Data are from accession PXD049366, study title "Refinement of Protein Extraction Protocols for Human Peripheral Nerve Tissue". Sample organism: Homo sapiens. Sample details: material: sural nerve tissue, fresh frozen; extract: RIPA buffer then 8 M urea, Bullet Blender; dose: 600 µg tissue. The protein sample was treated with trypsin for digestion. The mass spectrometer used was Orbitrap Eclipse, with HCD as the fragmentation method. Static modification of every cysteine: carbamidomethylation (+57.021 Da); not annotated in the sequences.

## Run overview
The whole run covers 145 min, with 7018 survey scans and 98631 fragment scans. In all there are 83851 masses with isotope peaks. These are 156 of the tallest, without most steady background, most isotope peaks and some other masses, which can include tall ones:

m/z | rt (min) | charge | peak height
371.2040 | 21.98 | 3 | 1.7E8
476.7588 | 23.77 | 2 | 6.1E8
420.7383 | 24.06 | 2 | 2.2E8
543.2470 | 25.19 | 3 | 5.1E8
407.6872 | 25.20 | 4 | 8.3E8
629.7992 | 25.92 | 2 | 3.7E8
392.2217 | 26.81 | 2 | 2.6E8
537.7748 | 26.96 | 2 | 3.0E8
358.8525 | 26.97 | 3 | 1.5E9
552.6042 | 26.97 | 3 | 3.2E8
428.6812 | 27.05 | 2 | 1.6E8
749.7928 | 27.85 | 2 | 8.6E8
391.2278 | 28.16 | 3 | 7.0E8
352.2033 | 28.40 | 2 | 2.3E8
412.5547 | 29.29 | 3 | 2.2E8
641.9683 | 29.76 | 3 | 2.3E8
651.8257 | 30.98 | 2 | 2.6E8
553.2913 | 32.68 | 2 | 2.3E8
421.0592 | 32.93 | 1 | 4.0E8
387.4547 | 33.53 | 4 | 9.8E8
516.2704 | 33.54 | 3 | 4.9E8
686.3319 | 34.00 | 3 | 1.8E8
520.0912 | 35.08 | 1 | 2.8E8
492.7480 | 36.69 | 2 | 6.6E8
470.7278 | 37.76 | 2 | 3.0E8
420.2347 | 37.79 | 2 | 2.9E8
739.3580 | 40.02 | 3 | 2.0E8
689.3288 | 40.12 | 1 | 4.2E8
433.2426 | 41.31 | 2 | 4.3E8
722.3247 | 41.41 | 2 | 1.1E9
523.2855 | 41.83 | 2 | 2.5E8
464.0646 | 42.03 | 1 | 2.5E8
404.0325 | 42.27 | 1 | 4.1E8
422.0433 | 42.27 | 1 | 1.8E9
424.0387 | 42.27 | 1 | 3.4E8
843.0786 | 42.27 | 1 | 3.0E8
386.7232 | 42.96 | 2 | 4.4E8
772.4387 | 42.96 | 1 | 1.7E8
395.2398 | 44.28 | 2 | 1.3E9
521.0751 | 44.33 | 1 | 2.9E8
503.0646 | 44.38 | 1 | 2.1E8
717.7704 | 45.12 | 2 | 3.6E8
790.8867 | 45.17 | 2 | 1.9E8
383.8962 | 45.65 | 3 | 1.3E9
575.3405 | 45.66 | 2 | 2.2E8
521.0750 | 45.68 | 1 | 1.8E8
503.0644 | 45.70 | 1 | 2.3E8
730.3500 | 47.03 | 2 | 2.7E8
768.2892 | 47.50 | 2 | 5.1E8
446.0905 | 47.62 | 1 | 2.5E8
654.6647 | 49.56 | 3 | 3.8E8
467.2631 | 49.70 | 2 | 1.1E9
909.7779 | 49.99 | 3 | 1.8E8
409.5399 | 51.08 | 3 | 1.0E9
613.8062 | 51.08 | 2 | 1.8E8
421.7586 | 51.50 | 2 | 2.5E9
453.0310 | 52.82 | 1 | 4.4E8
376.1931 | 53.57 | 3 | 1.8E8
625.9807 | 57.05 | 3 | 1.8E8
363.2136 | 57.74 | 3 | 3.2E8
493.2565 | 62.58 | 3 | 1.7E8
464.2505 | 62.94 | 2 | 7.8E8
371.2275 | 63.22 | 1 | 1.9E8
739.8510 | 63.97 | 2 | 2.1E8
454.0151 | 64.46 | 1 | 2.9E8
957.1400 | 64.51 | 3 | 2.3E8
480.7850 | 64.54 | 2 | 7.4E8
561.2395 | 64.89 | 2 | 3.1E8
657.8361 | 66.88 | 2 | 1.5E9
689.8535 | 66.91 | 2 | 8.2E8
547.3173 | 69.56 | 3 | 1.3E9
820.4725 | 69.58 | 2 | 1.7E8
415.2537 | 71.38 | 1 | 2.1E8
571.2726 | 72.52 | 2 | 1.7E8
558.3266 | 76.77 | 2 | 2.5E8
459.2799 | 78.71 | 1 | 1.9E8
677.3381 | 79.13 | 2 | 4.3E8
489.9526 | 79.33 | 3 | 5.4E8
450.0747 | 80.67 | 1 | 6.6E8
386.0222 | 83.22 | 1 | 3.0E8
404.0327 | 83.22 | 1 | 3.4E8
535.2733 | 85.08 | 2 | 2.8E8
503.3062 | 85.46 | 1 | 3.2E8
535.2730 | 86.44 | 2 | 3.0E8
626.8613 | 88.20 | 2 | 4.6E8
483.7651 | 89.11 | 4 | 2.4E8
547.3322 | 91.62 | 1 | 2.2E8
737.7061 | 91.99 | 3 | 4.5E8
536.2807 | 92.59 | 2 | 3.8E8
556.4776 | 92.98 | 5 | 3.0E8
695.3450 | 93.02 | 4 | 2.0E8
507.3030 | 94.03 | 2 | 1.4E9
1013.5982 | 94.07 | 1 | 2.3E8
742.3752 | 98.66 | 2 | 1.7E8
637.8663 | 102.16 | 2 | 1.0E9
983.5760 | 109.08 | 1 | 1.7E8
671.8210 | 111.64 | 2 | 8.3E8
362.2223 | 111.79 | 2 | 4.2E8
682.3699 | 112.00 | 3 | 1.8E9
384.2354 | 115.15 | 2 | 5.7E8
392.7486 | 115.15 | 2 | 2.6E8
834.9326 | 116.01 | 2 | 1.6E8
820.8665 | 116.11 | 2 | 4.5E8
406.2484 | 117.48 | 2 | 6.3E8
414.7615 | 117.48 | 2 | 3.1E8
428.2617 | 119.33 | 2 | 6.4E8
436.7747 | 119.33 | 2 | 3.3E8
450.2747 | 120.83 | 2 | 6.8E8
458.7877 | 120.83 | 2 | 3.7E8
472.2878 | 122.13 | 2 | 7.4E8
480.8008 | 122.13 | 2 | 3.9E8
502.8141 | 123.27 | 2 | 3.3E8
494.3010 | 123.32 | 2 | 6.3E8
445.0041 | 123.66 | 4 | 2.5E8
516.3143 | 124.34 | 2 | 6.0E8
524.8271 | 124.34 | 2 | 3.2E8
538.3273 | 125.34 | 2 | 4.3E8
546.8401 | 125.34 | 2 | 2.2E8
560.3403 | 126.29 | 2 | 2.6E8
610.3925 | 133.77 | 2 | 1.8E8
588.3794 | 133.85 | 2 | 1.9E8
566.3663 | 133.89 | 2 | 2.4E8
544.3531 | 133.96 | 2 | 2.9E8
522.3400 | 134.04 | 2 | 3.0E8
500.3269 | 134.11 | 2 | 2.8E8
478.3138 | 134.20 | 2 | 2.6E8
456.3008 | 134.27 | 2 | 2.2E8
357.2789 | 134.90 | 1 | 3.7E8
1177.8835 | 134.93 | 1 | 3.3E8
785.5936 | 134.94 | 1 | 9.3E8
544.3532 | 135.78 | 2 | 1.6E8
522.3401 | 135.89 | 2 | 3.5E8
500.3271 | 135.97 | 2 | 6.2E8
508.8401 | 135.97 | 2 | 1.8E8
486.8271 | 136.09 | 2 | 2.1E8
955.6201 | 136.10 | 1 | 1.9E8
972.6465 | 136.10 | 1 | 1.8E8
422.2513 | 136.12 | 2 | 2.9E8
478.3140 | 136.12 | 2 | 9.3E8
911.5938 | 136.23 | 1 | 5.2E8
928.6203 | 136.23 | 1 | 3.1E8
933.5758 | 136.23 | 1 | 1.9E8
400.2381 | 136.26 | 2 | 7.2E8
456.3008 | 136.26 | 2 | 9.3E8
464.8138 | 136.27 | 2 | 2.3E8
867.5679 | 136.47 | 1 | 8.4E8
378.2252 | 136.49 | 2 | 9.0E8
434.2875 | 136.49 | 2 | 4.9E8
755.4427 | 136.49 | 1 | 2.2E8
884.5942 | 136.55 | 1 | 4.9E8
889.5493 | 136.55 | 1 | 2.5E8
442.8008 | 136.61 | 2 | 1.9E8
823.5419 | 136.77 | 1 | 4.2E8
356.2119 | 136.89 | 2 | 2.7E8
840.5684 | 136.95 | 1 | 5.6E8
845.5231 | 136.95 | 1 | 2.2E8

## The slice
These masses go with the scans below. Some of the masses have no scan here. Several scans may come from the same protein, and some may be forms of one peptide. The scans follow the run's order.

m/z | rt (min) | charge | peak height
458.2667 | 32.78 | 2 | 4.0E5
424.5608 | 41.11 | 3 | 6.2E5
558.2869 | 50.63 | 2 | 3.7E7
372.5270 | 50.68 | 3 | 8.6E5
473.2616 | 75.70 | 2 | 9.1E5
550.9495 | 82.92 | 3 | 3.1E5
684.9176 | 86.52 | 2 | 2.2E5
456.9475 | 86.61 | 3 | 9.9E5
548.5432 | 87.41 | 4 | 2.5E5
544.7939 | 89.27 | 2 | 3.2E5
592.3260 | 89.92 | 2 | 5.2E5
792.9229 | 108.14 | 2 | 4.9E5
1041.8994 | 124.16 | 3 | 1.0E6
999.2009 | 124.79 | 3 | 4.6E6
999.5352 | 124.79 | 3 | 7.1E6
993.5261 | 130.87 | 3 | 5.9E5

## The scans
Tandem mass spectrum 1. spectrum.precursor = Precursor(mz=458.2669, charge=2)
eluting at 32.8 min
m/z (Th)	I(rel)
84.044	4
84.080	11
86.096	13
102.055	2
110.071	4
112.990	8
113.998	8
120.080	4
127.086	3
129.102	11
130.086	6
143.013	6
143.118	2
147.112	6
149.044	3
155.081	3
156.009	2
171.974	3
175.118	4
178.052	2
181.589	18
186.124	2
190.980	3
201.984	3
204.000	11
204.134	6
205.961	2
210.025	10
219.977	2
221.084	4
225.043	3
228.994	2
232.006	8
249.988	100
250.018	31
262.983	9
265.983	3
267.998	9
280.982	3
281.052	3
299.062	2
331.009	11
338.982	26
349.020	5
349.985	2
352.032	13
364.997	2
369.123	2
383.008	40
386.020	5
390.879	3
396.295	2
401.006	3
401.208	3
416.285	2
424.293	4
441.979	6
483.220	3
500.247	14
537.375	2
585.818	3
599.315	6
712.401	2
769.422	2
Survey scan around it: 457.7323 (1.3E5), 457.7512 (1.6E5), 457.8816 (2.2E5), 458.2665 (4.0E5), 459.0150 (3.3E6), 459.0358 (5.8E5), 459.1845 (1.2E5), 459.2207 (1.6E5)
Explained peaks: y1 147.112 | y2 204.134 | y4 416.285 | b4 500.247 | b5 599.315 | b6 712.401 | b7 769.422 | y1-H2O 129.102 | y1-NH3 130.086 | y2-H2O 186.124 | b4-NH3 483.220 | immonium E-H2O 84.044 | immonium K-NH3 84.080 | immonium L/I 86.096 | immonium E 102.055
Proposed peptide: RVEDVLGK (0.55); other (0.45)
Source protein: Cytoplasmic dynein 1 heavy chain 1 (DYNC1H1, Q14204), if the peptide is right

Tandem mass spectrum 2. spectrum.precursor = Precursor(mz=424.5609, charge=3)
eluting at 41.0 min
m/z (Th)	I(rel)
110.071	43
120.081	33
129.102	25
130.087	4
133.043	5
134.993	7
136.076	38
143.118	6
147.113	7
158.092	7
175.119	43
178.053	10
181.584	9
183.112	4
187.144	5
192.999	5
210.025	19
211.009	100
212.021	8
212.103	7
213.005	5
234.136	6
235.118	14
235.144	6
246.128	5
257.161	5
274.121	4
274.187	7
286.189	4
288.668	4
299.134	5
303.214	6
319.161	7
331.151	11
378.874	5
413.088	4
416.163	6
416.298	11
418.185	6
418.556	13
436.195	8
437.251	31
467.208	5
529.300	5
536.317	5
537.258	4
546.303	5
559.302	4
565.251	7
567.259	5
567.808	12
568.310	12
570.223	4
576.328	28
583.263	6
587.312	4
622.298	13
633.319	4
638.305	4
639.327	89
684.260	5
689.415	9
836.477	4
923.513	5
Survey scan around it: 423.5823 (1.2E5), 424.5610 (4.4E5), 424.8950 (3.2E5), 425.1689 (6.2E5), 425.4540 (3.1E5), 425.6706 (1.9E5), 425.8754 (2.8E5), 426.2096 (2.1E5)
Explained peaks: y1 175.119 | y2 303.214 | y3 416.298 | y4 576.328 | y4++ 288.668 | y5 689.415 | y6 836.477 | y7 923.513 | y9++ 567.808 | y9+++ 378.874 | b2 235.118 | b4 436.195 | b5 583.263 | y1-NH3 158.092 | y2-NH3 286.189 | y4-NH3 559.302 | b3-H2O 331.151 | b4-H2O 418.185 | b5-H2O 565.251 | prec-H2O+++ 418.556 | int. PNS 299.134 | immonium H 110.071 | immonium F 120.081 | immonium C(cam) 133.043 | y9++ isotope 568.310
Proposed peptide: HPNSFICLKR (0.99)
Source protein: Mimecan (OGN, P20774)

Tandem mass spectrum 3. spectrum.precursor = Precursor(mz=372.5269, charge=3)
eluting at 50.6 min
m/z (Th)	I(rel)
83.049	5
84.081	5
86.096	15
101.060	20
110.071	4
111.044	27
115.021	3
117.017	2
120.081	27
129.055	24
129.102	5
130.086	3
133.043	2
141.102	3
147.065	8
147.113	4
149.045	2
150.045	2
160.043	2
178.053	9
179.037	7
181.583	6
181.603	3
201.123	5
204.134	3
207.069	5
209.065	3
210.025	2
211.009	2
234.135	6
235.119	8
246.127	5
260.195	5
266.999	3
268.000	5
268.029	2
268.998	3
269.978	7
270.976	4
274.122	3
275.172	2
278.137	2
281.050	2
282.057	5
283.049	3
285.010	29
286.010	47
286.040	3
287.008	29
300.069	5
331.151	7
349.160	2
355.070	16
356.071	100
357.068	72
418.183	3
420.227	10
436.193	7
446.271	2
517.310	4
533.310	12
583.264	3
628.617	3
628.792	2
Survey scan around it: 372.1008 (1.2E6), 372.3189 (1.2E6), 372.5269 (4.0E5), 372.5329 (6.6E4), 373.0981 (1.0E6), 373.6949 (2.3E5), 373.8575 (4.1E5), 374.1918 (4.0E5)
Relative to scan 2, the neutral mass is about 156.10 Da lighter. Shared peaks include that scan's b2, b4 and b5. Shifted by that mass: that scan's y2 to 147.113 (y1 here), y3 to 260.195 (y2 here), y4 to 420.227 (y3 here), y5 to 533.310 (y4 here).
Explained peaks: y1 147.113 | y2 260.195 | y3 420.227 | y4 533.310 | b2 235.119 | b3 349.160 | b4 436.193 | b5 583.264 | y1-H2O 129.102 | y1-NH3 130.086 | b3-H2O 331.151 | b4-H2O 418.183 | immonium K-NH3 84.081 | immonium L/I 86.096 | immonium H 110.071 | immonium F 120.081 | immonium C(cam) 133.043
Proposed peptide: HPNSFICLK (0.99)
Source protein: Mimecan (OGN, P20774)

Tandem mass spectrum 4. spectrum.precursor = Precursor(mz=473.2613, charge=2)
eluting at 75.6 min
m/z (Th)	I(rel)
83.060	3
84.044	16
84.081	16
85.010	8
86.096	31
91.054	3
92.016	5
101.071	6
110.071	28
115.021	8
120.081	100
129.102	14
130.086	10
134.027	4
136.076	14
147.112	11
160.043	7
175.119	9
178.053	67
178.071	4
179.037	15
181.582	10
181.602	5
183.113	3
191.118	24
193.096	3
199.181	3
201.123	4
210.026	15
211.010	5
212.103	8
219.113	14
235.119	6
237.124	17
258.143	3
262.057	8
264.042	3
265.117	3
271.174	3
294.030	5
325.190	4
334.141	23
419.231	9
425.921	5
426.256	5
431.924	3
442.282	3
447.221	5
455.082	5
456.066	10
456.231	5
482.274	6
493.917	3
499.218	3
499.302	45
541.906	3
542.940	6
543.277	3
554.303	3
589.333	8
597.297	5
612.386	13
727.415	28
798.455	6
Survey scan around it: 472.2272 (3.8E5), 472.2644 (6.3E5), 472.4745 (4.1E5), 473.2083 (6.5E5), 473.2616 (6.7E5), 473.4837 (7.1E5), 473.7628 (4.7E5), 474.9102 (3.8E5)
Explained peaks: y1 175.119 | y4 499.302 | y5 612.386 | y6 727.415 | y7 798.455 | b2 219.113 | b3 334.141 | b4 447.221 | y2-NH3 271.174 | y4-NH3 482.274 | a2 191.118 | a4 419.231 | int. PN 212.103 | int. IPN 325.190 | immonium L/I 86.096 | immonium F 120.081
Proposed peptide: FADIPNLR (0.98)
Source protein: Mimecan (OGN, P20774)

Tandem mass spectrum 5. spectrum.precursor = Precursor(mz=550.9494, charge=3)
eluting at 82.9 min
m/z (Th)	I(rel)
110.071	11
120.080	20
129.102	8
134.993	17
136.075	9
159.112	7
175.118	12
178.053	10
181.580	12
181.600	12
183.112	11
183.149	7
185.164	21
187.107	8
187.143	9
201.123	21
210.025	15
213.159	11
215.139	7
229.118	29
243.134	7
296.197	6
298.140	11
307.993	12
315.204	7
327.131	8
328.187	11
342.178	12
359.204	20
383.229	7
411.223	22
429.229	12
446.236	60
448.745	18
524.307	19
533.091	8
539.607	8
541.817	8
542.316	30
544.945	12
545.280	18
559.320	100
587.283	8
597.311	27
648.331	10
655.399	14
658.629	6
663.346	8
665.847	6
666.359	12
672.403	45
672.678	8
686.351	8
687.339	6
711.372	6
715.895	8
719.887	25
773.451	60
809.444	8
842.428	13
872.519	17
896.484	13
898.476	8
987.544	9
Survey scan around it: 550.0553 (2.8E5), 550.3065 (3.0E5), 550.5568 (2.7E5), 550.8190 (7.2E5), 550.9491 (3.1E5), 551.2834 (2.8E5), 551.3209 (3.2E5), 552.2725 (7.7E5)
Explained peaks: y5 587.283 | y6 686.351 | y8 896.484 | y8++ 448.745 | y11++ 597.311 | y1-H2O 129.102 | b3-H2O 327.131 | prec-H2O+++ 544.945 | prec-NH3+++ 545.280 | immonium H 110.071
Proposed peptide: ETNLD[Dehydrated]SLPLVDTHSK (0.25); ETNLDS[Dehydrated]LPLVDTHSK (0.10); other (0.65)
Source protein: Vimentin (VIM, P08670), if the peptide is right

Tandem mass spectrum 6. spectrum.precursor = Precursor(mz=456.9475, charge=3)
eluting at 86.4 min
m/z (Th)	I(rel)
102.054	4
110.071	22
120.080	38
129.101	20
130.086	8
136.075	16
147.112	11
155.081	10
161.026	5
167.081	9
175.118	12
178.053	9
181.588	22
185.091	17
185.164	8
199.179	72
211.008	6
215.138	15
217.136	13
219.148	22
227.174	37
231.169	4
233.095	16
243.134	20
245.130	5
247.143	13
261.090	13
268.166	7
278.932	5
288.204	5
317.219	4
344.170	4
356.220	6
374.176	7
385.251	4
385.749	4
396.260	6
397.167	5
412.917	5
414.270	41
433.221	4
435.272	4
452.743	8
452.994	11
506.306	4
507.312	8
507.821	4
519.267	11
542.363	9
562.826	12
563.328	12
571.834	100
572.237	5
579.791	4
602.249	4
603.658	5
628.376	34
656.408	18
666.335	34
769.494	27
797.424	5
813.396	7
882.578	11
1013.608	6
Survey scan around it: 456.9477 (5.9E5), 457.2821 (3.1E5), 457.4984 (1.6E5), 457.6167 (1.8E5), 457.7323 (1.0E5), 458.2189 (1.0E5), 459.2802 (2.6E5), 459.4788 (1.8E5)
Explained peaks: y1 147.112 | y3 317.219 | y4 414.270 | y5 542.363 | y6 656.408 | y7 769.494 | y7++ 385.251 | y8 882.578 | y9 1013.608 | y9++ 507.312 | y10++ 571.834 | y11++ 628.376 | b2 227.174 | b3 356.220 | y1-H2O 129.101 | y1-NH3 130.086 | y4-H2O 396.260 | y10-H2O++ 562.826 | y10-NH3++ 563.328 | a2 199.179 | int. PG 155.081 | int. LE-CO 215.138 | int. MI-CO 217.136 | int. EM-CO 233.095 | int. LE 243.134 | int. MI 245.130 | int. EM 261.090 | int. PGL 268.166 | int. LEM 374.176 | immonium E 102.054
Proposed peptide: LLEMILNKPGLK (0.99)
Source protein: Aldo-keto reductase family 1 member C2 (AKR1C2, P52895)

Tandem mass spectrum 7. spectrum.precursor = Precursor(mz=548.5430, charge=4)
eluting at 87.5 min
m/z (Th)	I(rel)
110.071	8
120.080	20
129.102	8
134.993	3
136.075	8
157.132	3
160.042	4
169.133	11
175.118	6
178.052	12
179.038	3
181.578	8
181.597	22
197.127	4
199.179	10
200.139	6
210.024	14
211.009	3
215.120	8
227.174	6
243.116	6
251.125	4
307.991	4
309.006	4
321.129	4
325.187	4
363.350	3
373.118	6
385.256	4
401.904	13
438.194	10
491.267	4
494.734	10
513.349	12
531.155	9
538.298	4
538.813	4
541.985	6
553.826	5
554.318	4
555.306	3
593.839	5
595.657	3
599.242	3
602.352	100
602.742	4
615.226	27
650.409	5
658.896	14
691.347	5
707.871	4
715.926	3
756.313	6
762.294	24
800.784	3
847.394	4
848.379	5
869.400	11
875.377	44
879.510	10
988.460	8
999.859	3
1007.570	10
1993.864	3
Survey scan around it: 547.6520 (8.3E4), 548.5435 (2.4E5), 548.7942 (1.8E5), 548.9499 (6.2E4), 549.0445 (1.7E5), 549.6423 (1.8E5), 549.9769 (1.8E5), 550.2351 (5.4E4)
Explained peaks: y4 513.349 | y5 650.409 | y7 879.510 | y8 1007.570 | y9++ 553.826 | y10++ 602.352 | y10+++ 401.904 | y11++ 658.896 | b5 615.226 | b6 762.294 | b7 875.377 | b8 988.460 | y1-H2O 129.102 | y3-NH3++ 200.139 | y10-NH3++ 593.839 | b2-CH4SO 197.127 | b2-H2O 243.116 | int. LI-CO 199.179 | int. LI 227.174 | int. PVQ 325.187 | int. PVQTQH 691.347 | immonium H 110.071 | immonium F 120.080
Proposed peptide: M[Oxidation]IPCD[Dehydrated]FLIPVQTQHPIRK (0.70); MIP[Oxidation]CD[Dehydrated]FLIPVQTQHPIRK (0.05); other (0.25)
Source protein: Glucose-6-phosphate isomerase (GPI, P06744), if the peptide is right

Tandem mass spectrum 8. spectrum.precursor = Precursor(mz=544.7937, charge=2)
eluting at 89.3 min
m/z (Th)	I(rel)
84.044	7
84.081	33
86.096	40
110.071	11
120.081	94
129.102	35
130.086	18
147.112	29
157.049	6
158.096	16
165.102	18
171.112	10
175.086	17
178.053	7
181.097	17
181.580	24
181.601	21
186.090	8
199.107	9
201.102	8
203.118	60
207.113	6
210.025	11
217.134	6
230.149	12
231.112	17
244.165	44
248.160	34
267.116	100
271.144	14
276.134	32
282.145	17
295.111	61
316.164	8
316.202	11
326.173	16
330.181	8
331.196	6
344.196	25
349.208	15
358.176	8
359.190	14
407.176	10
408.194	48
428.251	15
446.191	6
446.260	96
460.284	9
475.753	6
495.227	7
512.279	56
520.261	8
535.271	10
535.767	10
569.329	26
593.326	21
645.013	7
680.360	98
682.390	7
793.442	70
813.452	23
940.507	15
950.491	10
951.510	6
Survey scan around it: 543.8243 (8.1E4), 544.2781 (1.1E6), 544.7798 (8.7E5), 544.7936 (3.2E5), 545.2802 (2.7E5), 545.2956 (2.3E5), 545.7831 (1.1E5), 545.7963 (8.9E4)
Explained peaks: y1 147.112 | y2 244.165 | y3 359.190 | y5 569.329 | y7 813.452 | b2 276.134 | b3 407.176 | b4 520.261 | y1-H2O 129.102 | y1-NH3 130.086 | int. PLD 326.173 | immonium Q-NH3 84.044 | immonium K-NH3 84.081 | immonium L/I 86.096 | immonium F 120.081
Proposed peptide: FQMIPLDPK (0.99)
Source protein: Thrombospondin-1 (THBS1, P07996)
Likely also present: M[Oxidation]FLSFPTTK, charge 2, m/z 544.28; its peaks: y2 248.160 | b2 295.111 | y3 349.208 | b3 408.194 | y4 446.260 | b4 495.227 | y5 593.326 | y6 680.360 | y7 793.442 | y8 940.507

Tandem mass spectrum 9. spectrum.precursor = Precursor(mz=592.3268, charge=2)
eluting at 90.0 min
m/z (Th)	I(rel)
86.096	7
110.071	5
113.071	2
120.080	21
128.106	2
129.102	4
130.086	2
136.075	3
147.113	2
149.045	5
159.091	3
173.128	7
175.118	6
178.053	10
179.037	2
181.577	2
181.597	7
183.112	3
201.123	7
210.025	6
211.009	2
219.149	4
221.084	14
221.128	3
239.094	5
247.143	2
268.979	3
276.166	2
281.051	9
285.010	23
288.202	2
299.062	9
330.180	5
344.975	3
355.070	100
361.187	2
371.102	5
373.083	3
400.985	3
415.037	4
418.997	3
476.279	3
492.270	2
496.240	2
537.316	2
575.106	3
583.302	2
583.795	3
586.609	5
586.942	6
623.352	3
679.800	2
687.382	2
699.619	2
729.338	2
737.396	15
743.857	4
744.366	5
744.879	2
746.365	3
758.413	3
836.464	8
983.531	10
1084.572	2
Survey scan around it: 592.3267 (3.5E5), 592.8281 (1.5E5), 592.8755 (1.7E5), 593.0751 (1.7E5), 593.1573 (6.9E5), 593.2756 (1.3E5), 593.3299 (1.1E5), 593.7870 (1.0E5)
Explained peaks: y1 175.118 | y2 276.166 | y4 476.279 | y5 623.352 | y6 737.396 | y7 836.464 | y8 983.531 | y8++ 492.270 | y9 1084.572 | b2 201.123 | b2-H2O 183.112 | b3-H2O 330.180 | a2 173.128 | int. FVN 361.187 | immonium F 120.080
Proposed peptide: VTFVNFTVTR (0.99)
Source protein: Cytoplasmic dynein 1 heavy chain 1 (DYNC1H1, Q14204)

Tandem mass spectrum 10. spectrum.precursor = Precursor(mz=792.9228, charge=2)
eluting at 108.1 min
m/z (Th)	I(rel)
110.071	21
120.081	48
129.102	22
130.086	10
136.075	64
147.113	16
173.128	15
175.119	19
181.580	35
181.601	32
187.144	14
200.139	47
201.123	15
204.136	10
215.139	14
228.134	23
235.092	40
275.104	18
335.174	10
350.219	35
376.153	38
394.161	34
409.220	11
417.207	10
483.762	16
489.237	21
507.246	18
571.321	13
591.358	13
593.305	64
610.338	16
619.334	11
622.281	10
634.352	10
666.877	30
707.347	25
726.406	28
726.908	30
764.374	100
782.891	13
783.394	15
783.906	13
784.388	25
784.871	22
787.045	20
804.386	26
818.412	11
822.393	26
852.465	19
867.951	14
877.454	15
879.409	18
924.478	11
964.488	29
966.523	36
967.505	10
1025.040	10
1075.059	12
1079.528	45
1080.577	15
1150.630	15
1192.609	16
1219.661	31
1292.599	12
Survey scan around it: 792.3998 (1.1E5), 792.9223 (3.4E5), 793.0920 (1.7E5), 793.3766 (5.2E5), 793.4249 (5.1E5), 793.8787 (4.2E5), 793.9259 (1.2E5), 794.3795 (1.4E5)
Explained peaks: y2 235.092 | y6 619.334 | b3 350.219 | b5 591.358 | b7 852.465 | b8 966.523 | b8++ 483.762 | b10 1150.630 | b13++ 726.406 | b11-H2O 1219.661 | b11-H2O++ 610.338 | b12-H2O++ 666.877 | prec-H2O++ 783.906 | immonium H 110.071 | immonium F 120.081 | b13++ isotope 726.908
Proposed peptide: VIHLQFNNIASITD (0.99)
Source protein: Mimecan (OGN, P20774)

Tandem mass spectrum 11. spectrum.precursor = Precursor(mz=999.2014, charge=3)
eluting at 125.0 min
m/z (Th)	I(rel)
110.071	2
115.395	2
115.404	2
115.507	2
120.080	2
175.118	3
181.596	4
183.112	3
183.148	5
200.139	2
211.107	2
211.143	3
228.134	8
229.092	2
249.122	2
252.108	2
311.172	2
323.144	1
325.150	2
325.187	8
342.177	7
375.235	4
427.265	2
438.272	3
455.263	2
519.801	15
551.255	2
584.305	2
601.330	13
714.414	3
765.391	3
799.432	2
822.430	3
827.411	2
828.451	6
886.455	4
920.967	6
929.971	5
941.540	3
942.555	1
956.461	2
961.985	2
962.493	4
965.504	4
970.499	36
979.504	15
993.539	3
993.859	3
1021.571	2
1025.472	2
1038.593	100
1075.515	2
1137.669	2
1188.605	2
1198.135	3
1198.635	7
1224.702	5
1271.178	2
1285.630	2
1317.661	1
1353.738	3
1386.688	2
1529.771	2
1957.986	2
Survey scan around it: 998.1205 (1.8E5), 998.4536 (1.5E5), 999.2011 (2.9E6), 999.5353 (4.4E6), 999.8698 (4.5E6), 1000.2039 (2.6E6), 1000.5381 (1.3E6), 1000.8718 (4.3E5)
Explained peaks: y1 175.118 | y3 375.235 | y5 601.330 | y6 714.414 | y7 828.451 | y8 941.540 | y9 1038.593 | y9++ 519.801 | y10 1137.669 | y11 1224.702 | y12 1353.738 | y22++ 1271.178 | b2 228.134 | b3 342.177 | b4 455.263 | b13 1529.771 | b13++ 765.391 | b15++ 886.455 | b16++ 929.971 | b17 1957.986 | b17++ 979.504 | b21++ 1198.135 | y5-NH3 584.305 | y9-NH3 1021.571 | b2-NH3 211.107 | b3-NH3 325.150 | b7-NH3 799.432 | b8-NH3 962.493 | b16-H2O++ 920.967 | b17-H2O++ 970.499 | a2 200.139 | a4 427.265 | int. PL-CO 183.148 | int. PL 211.143 | int. NN 229.092 | int. TF 249.122 | int. HN 252.108 | int. HNA 323.144 | int. PLN 325.187 | int. PLNL 438.272 | immonium H 110.071 | immonium F 120.080 | b21++ isotope 1198.635
Proposed peptide: LNNLTFLYLDHNALESVPLNLPESLR (0.99)
Source protein: Mimecan (OGN, P20774)

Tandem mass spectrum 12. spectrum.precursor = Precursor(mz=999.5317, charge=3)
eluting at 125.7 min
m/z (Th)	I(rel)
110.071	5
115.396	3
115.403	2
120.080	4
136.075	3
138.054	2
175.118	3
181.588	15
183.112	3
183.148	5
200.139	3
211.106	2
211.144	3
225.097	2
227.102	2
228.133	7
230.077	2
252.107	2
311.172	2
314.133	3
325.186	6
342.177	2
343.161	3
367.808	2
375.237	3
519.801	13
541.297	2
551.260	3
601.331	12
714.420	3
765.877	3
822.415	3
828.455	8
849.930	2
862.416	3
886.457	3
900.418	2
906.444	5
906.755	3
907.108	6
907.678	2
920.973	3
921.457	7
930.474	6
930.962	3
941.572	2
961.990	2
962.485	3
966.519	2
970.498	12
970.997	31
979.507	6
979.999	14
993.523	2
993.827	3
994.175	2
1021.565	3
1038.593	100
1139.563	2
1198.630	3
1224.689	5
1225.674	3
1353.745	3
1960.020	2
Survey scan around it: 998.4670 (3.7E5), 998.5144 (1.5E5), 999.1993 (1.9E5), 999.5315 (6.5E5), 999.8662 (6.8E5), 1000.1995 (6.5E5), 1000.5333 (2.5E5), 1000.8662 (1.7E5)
Against scan 11, this peptide measures about 0.99 Da heavier. Recurring here: scan 11's y3, y5, y6, y7, y9, y9++, y11 and y12. Shifted by that mass, divided by the ion's charge: scan 11's b13++ to 765.877, b16++ to 930.474, b17++ to 979.999, b21++ to 1198.630.
Explained peaks: y1 175.118 | y3 375.237 | y5 601.331 | y6 714.420 | y7 828.455 | y9 1038.593 | y9++ 519.801 | y11 1224.689 | y12 1353.745 | b2 228.133 | b3 342.177 | b8 979.507 | b13++ 765.877 | b14++ 822.415 | b16++ 930.474 | b17++ 979.999 | b21++ 1198.630 | y9-NH3 1021.565 | y16-H2O++ 886.457 | b2-NH3 211.106 | b8-NH3 962.485 | b16-H2O++ 921.457 | b17-H2O++ 970.997 | a2 200.139 | prec-H2O+++ 993.523 | int. PL-CO 183.148 | int. PL 211.144 | int. PE 227.102 | int. PES 314.133 | int. PLN 325.186 | immonium H 110.071 | immonium F 120.080 | immonium Y 136.075
Proposed peptide: LNNLTFLYLDHN[Deamidated]ALESVPLNLPESLR (0.65); LNN[Deamidated]LTFLYLDHNALESVPLNLPESLR (0.25)
Source protein: Mimecan (OGN, P20774)

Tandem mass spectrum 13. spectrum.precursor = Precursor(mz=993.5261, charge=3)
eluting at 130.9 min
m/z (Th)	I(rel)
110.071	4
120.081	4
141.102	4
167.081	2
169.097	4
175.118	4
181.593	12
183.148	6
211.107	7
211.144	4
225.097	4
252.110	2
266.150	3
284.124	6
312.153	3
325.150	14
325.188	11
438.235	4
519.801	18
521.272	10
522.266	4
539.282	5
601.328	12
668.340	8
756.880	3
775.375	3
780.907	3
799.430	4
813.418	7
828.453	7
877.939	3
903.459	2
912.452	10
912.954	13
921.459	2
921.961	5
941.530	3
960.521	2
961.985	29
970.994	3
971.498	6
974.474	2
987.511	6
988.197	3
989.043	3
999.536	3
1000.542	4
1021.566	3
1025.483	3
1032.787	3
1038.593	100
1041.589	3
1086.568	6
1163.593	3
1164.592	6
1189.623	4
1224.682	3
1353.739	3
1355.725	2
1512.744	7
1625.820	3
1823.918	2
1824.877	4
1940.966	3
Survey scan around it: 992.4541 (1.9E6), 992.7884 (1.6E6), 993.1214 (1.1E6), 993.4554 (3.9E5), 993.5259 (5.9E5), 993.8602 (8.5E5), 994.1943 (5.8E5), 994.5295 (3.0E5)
Relative to scan 11, the neutral mass is about 17.03 Da lighter. The peaks in common include scan 11's y1, y5, y7, y8, y9, y9++, y11 and y12. Shifted by that mass, divided by the ion's charge: scan 11's b2 to 211.107, b3 to 325.150, b4 to 438.235, b13 to 1512.744, b13++ to 756.880.
Explained peaks: y1 175.118 | y5 601.328 | y7 828.453 | y8 941.530 | y9 1038.593 | y9++ 519.801 | y11 1224.682 | y12 1353.739 | b2 211.107 | b3 325.150 | b4 438.235 | b5 539.282 | b7 799.430 | b13 1512.744 | b13++ 756.880 | b14 1625.820 | b14++ 813.418 | b15++ 877.939 | b16++ 921.459 | b17 1940.966 | b17++ 970.994 | b21++ 1189.623 | y9-NH3 1021.566 | b5-H2O 521.272 | b6-H2O 668.340 | b16-H2O 1823.918 | b16-NH3 1824.877 | b16-H2O++ 912.452 | b16-NH3++ 912.954 | b17-H2O++ 961.985 | prec-H2O+++ 987.511 | int. PL-CO 183.148 | int. PL 211.144 | int. HN 252.110 | int. PLN 325.188 | immonium H 110.071 | immonium F 120.081 | b16++ isotope 921.961 | b17++ isotope 971.498
Proposed peptide: LN[Ammonia-loss]NLTFLYLDHNALESVPLNLPESLR (0.60); LNN[Ammonia-loss]LTFLYLDHNALESVPLNLPESLR (0.10); other (0.30)
Source protein: Mimecan (OGN, P20774), if the peptide is right

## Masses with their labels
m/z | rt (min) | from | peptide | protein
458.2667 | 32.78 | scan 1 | RVEDVLGK (uncertain) | DYNC1H1, if the peptide is right
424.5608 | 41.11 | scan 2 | HPNSFICLKR | OGN
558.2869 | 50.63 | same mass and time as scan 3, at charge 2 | HPNSFICLK | OGN
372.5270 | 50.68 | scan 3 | HPNSFICLK | OGN
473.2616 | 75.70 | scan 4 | FADIPNLR | OGN
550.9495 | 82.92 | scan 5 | ETNLD[Dehydrated]SLPLVDTHSK (only a guess) | VIM, if the peptide is right
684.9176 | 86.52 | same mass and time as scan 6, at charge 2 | LLEMILNKPGLK | AKR1C2
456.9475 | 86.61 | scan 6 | LLEMILNKPGLK | AKR1C2
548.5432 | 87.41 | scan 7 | M[Oxidation]IPCD[Dehydrated]FLIPVQTQHPIRK (uncertain) | GPI, if the peptide is right
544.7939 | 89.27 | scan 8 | FQMIPLDPK | THBS1
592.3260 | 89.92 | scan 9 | VTFVNFTVTR | DYNC1H1
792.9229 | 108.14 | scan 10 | VIHLQFNNIASITD | OGN
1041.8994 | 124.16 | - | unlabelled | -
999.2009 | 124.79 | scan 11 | LNNLTFLYLDHNALESVPLNLPESLR | OGN
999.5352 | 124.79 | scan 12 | LNNLTFLYLDHN[Deamidated]ALESVPLNLPESLR (site uncertain) | OGN
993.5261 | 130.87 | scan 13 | LN[Ammonia-loss]NLTFLYLDHNALESVPLNLPESLR (uncertain) | OGN, if the peptide is right

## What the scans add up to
- Scans 2, 3, 4, 10, 11 and 12: 5 peptides of Mimecan (OGN, P20774). These scans cover residues 139-146, 212-251 and 282-291 of its 298 residues. Scan 13 may belong here too.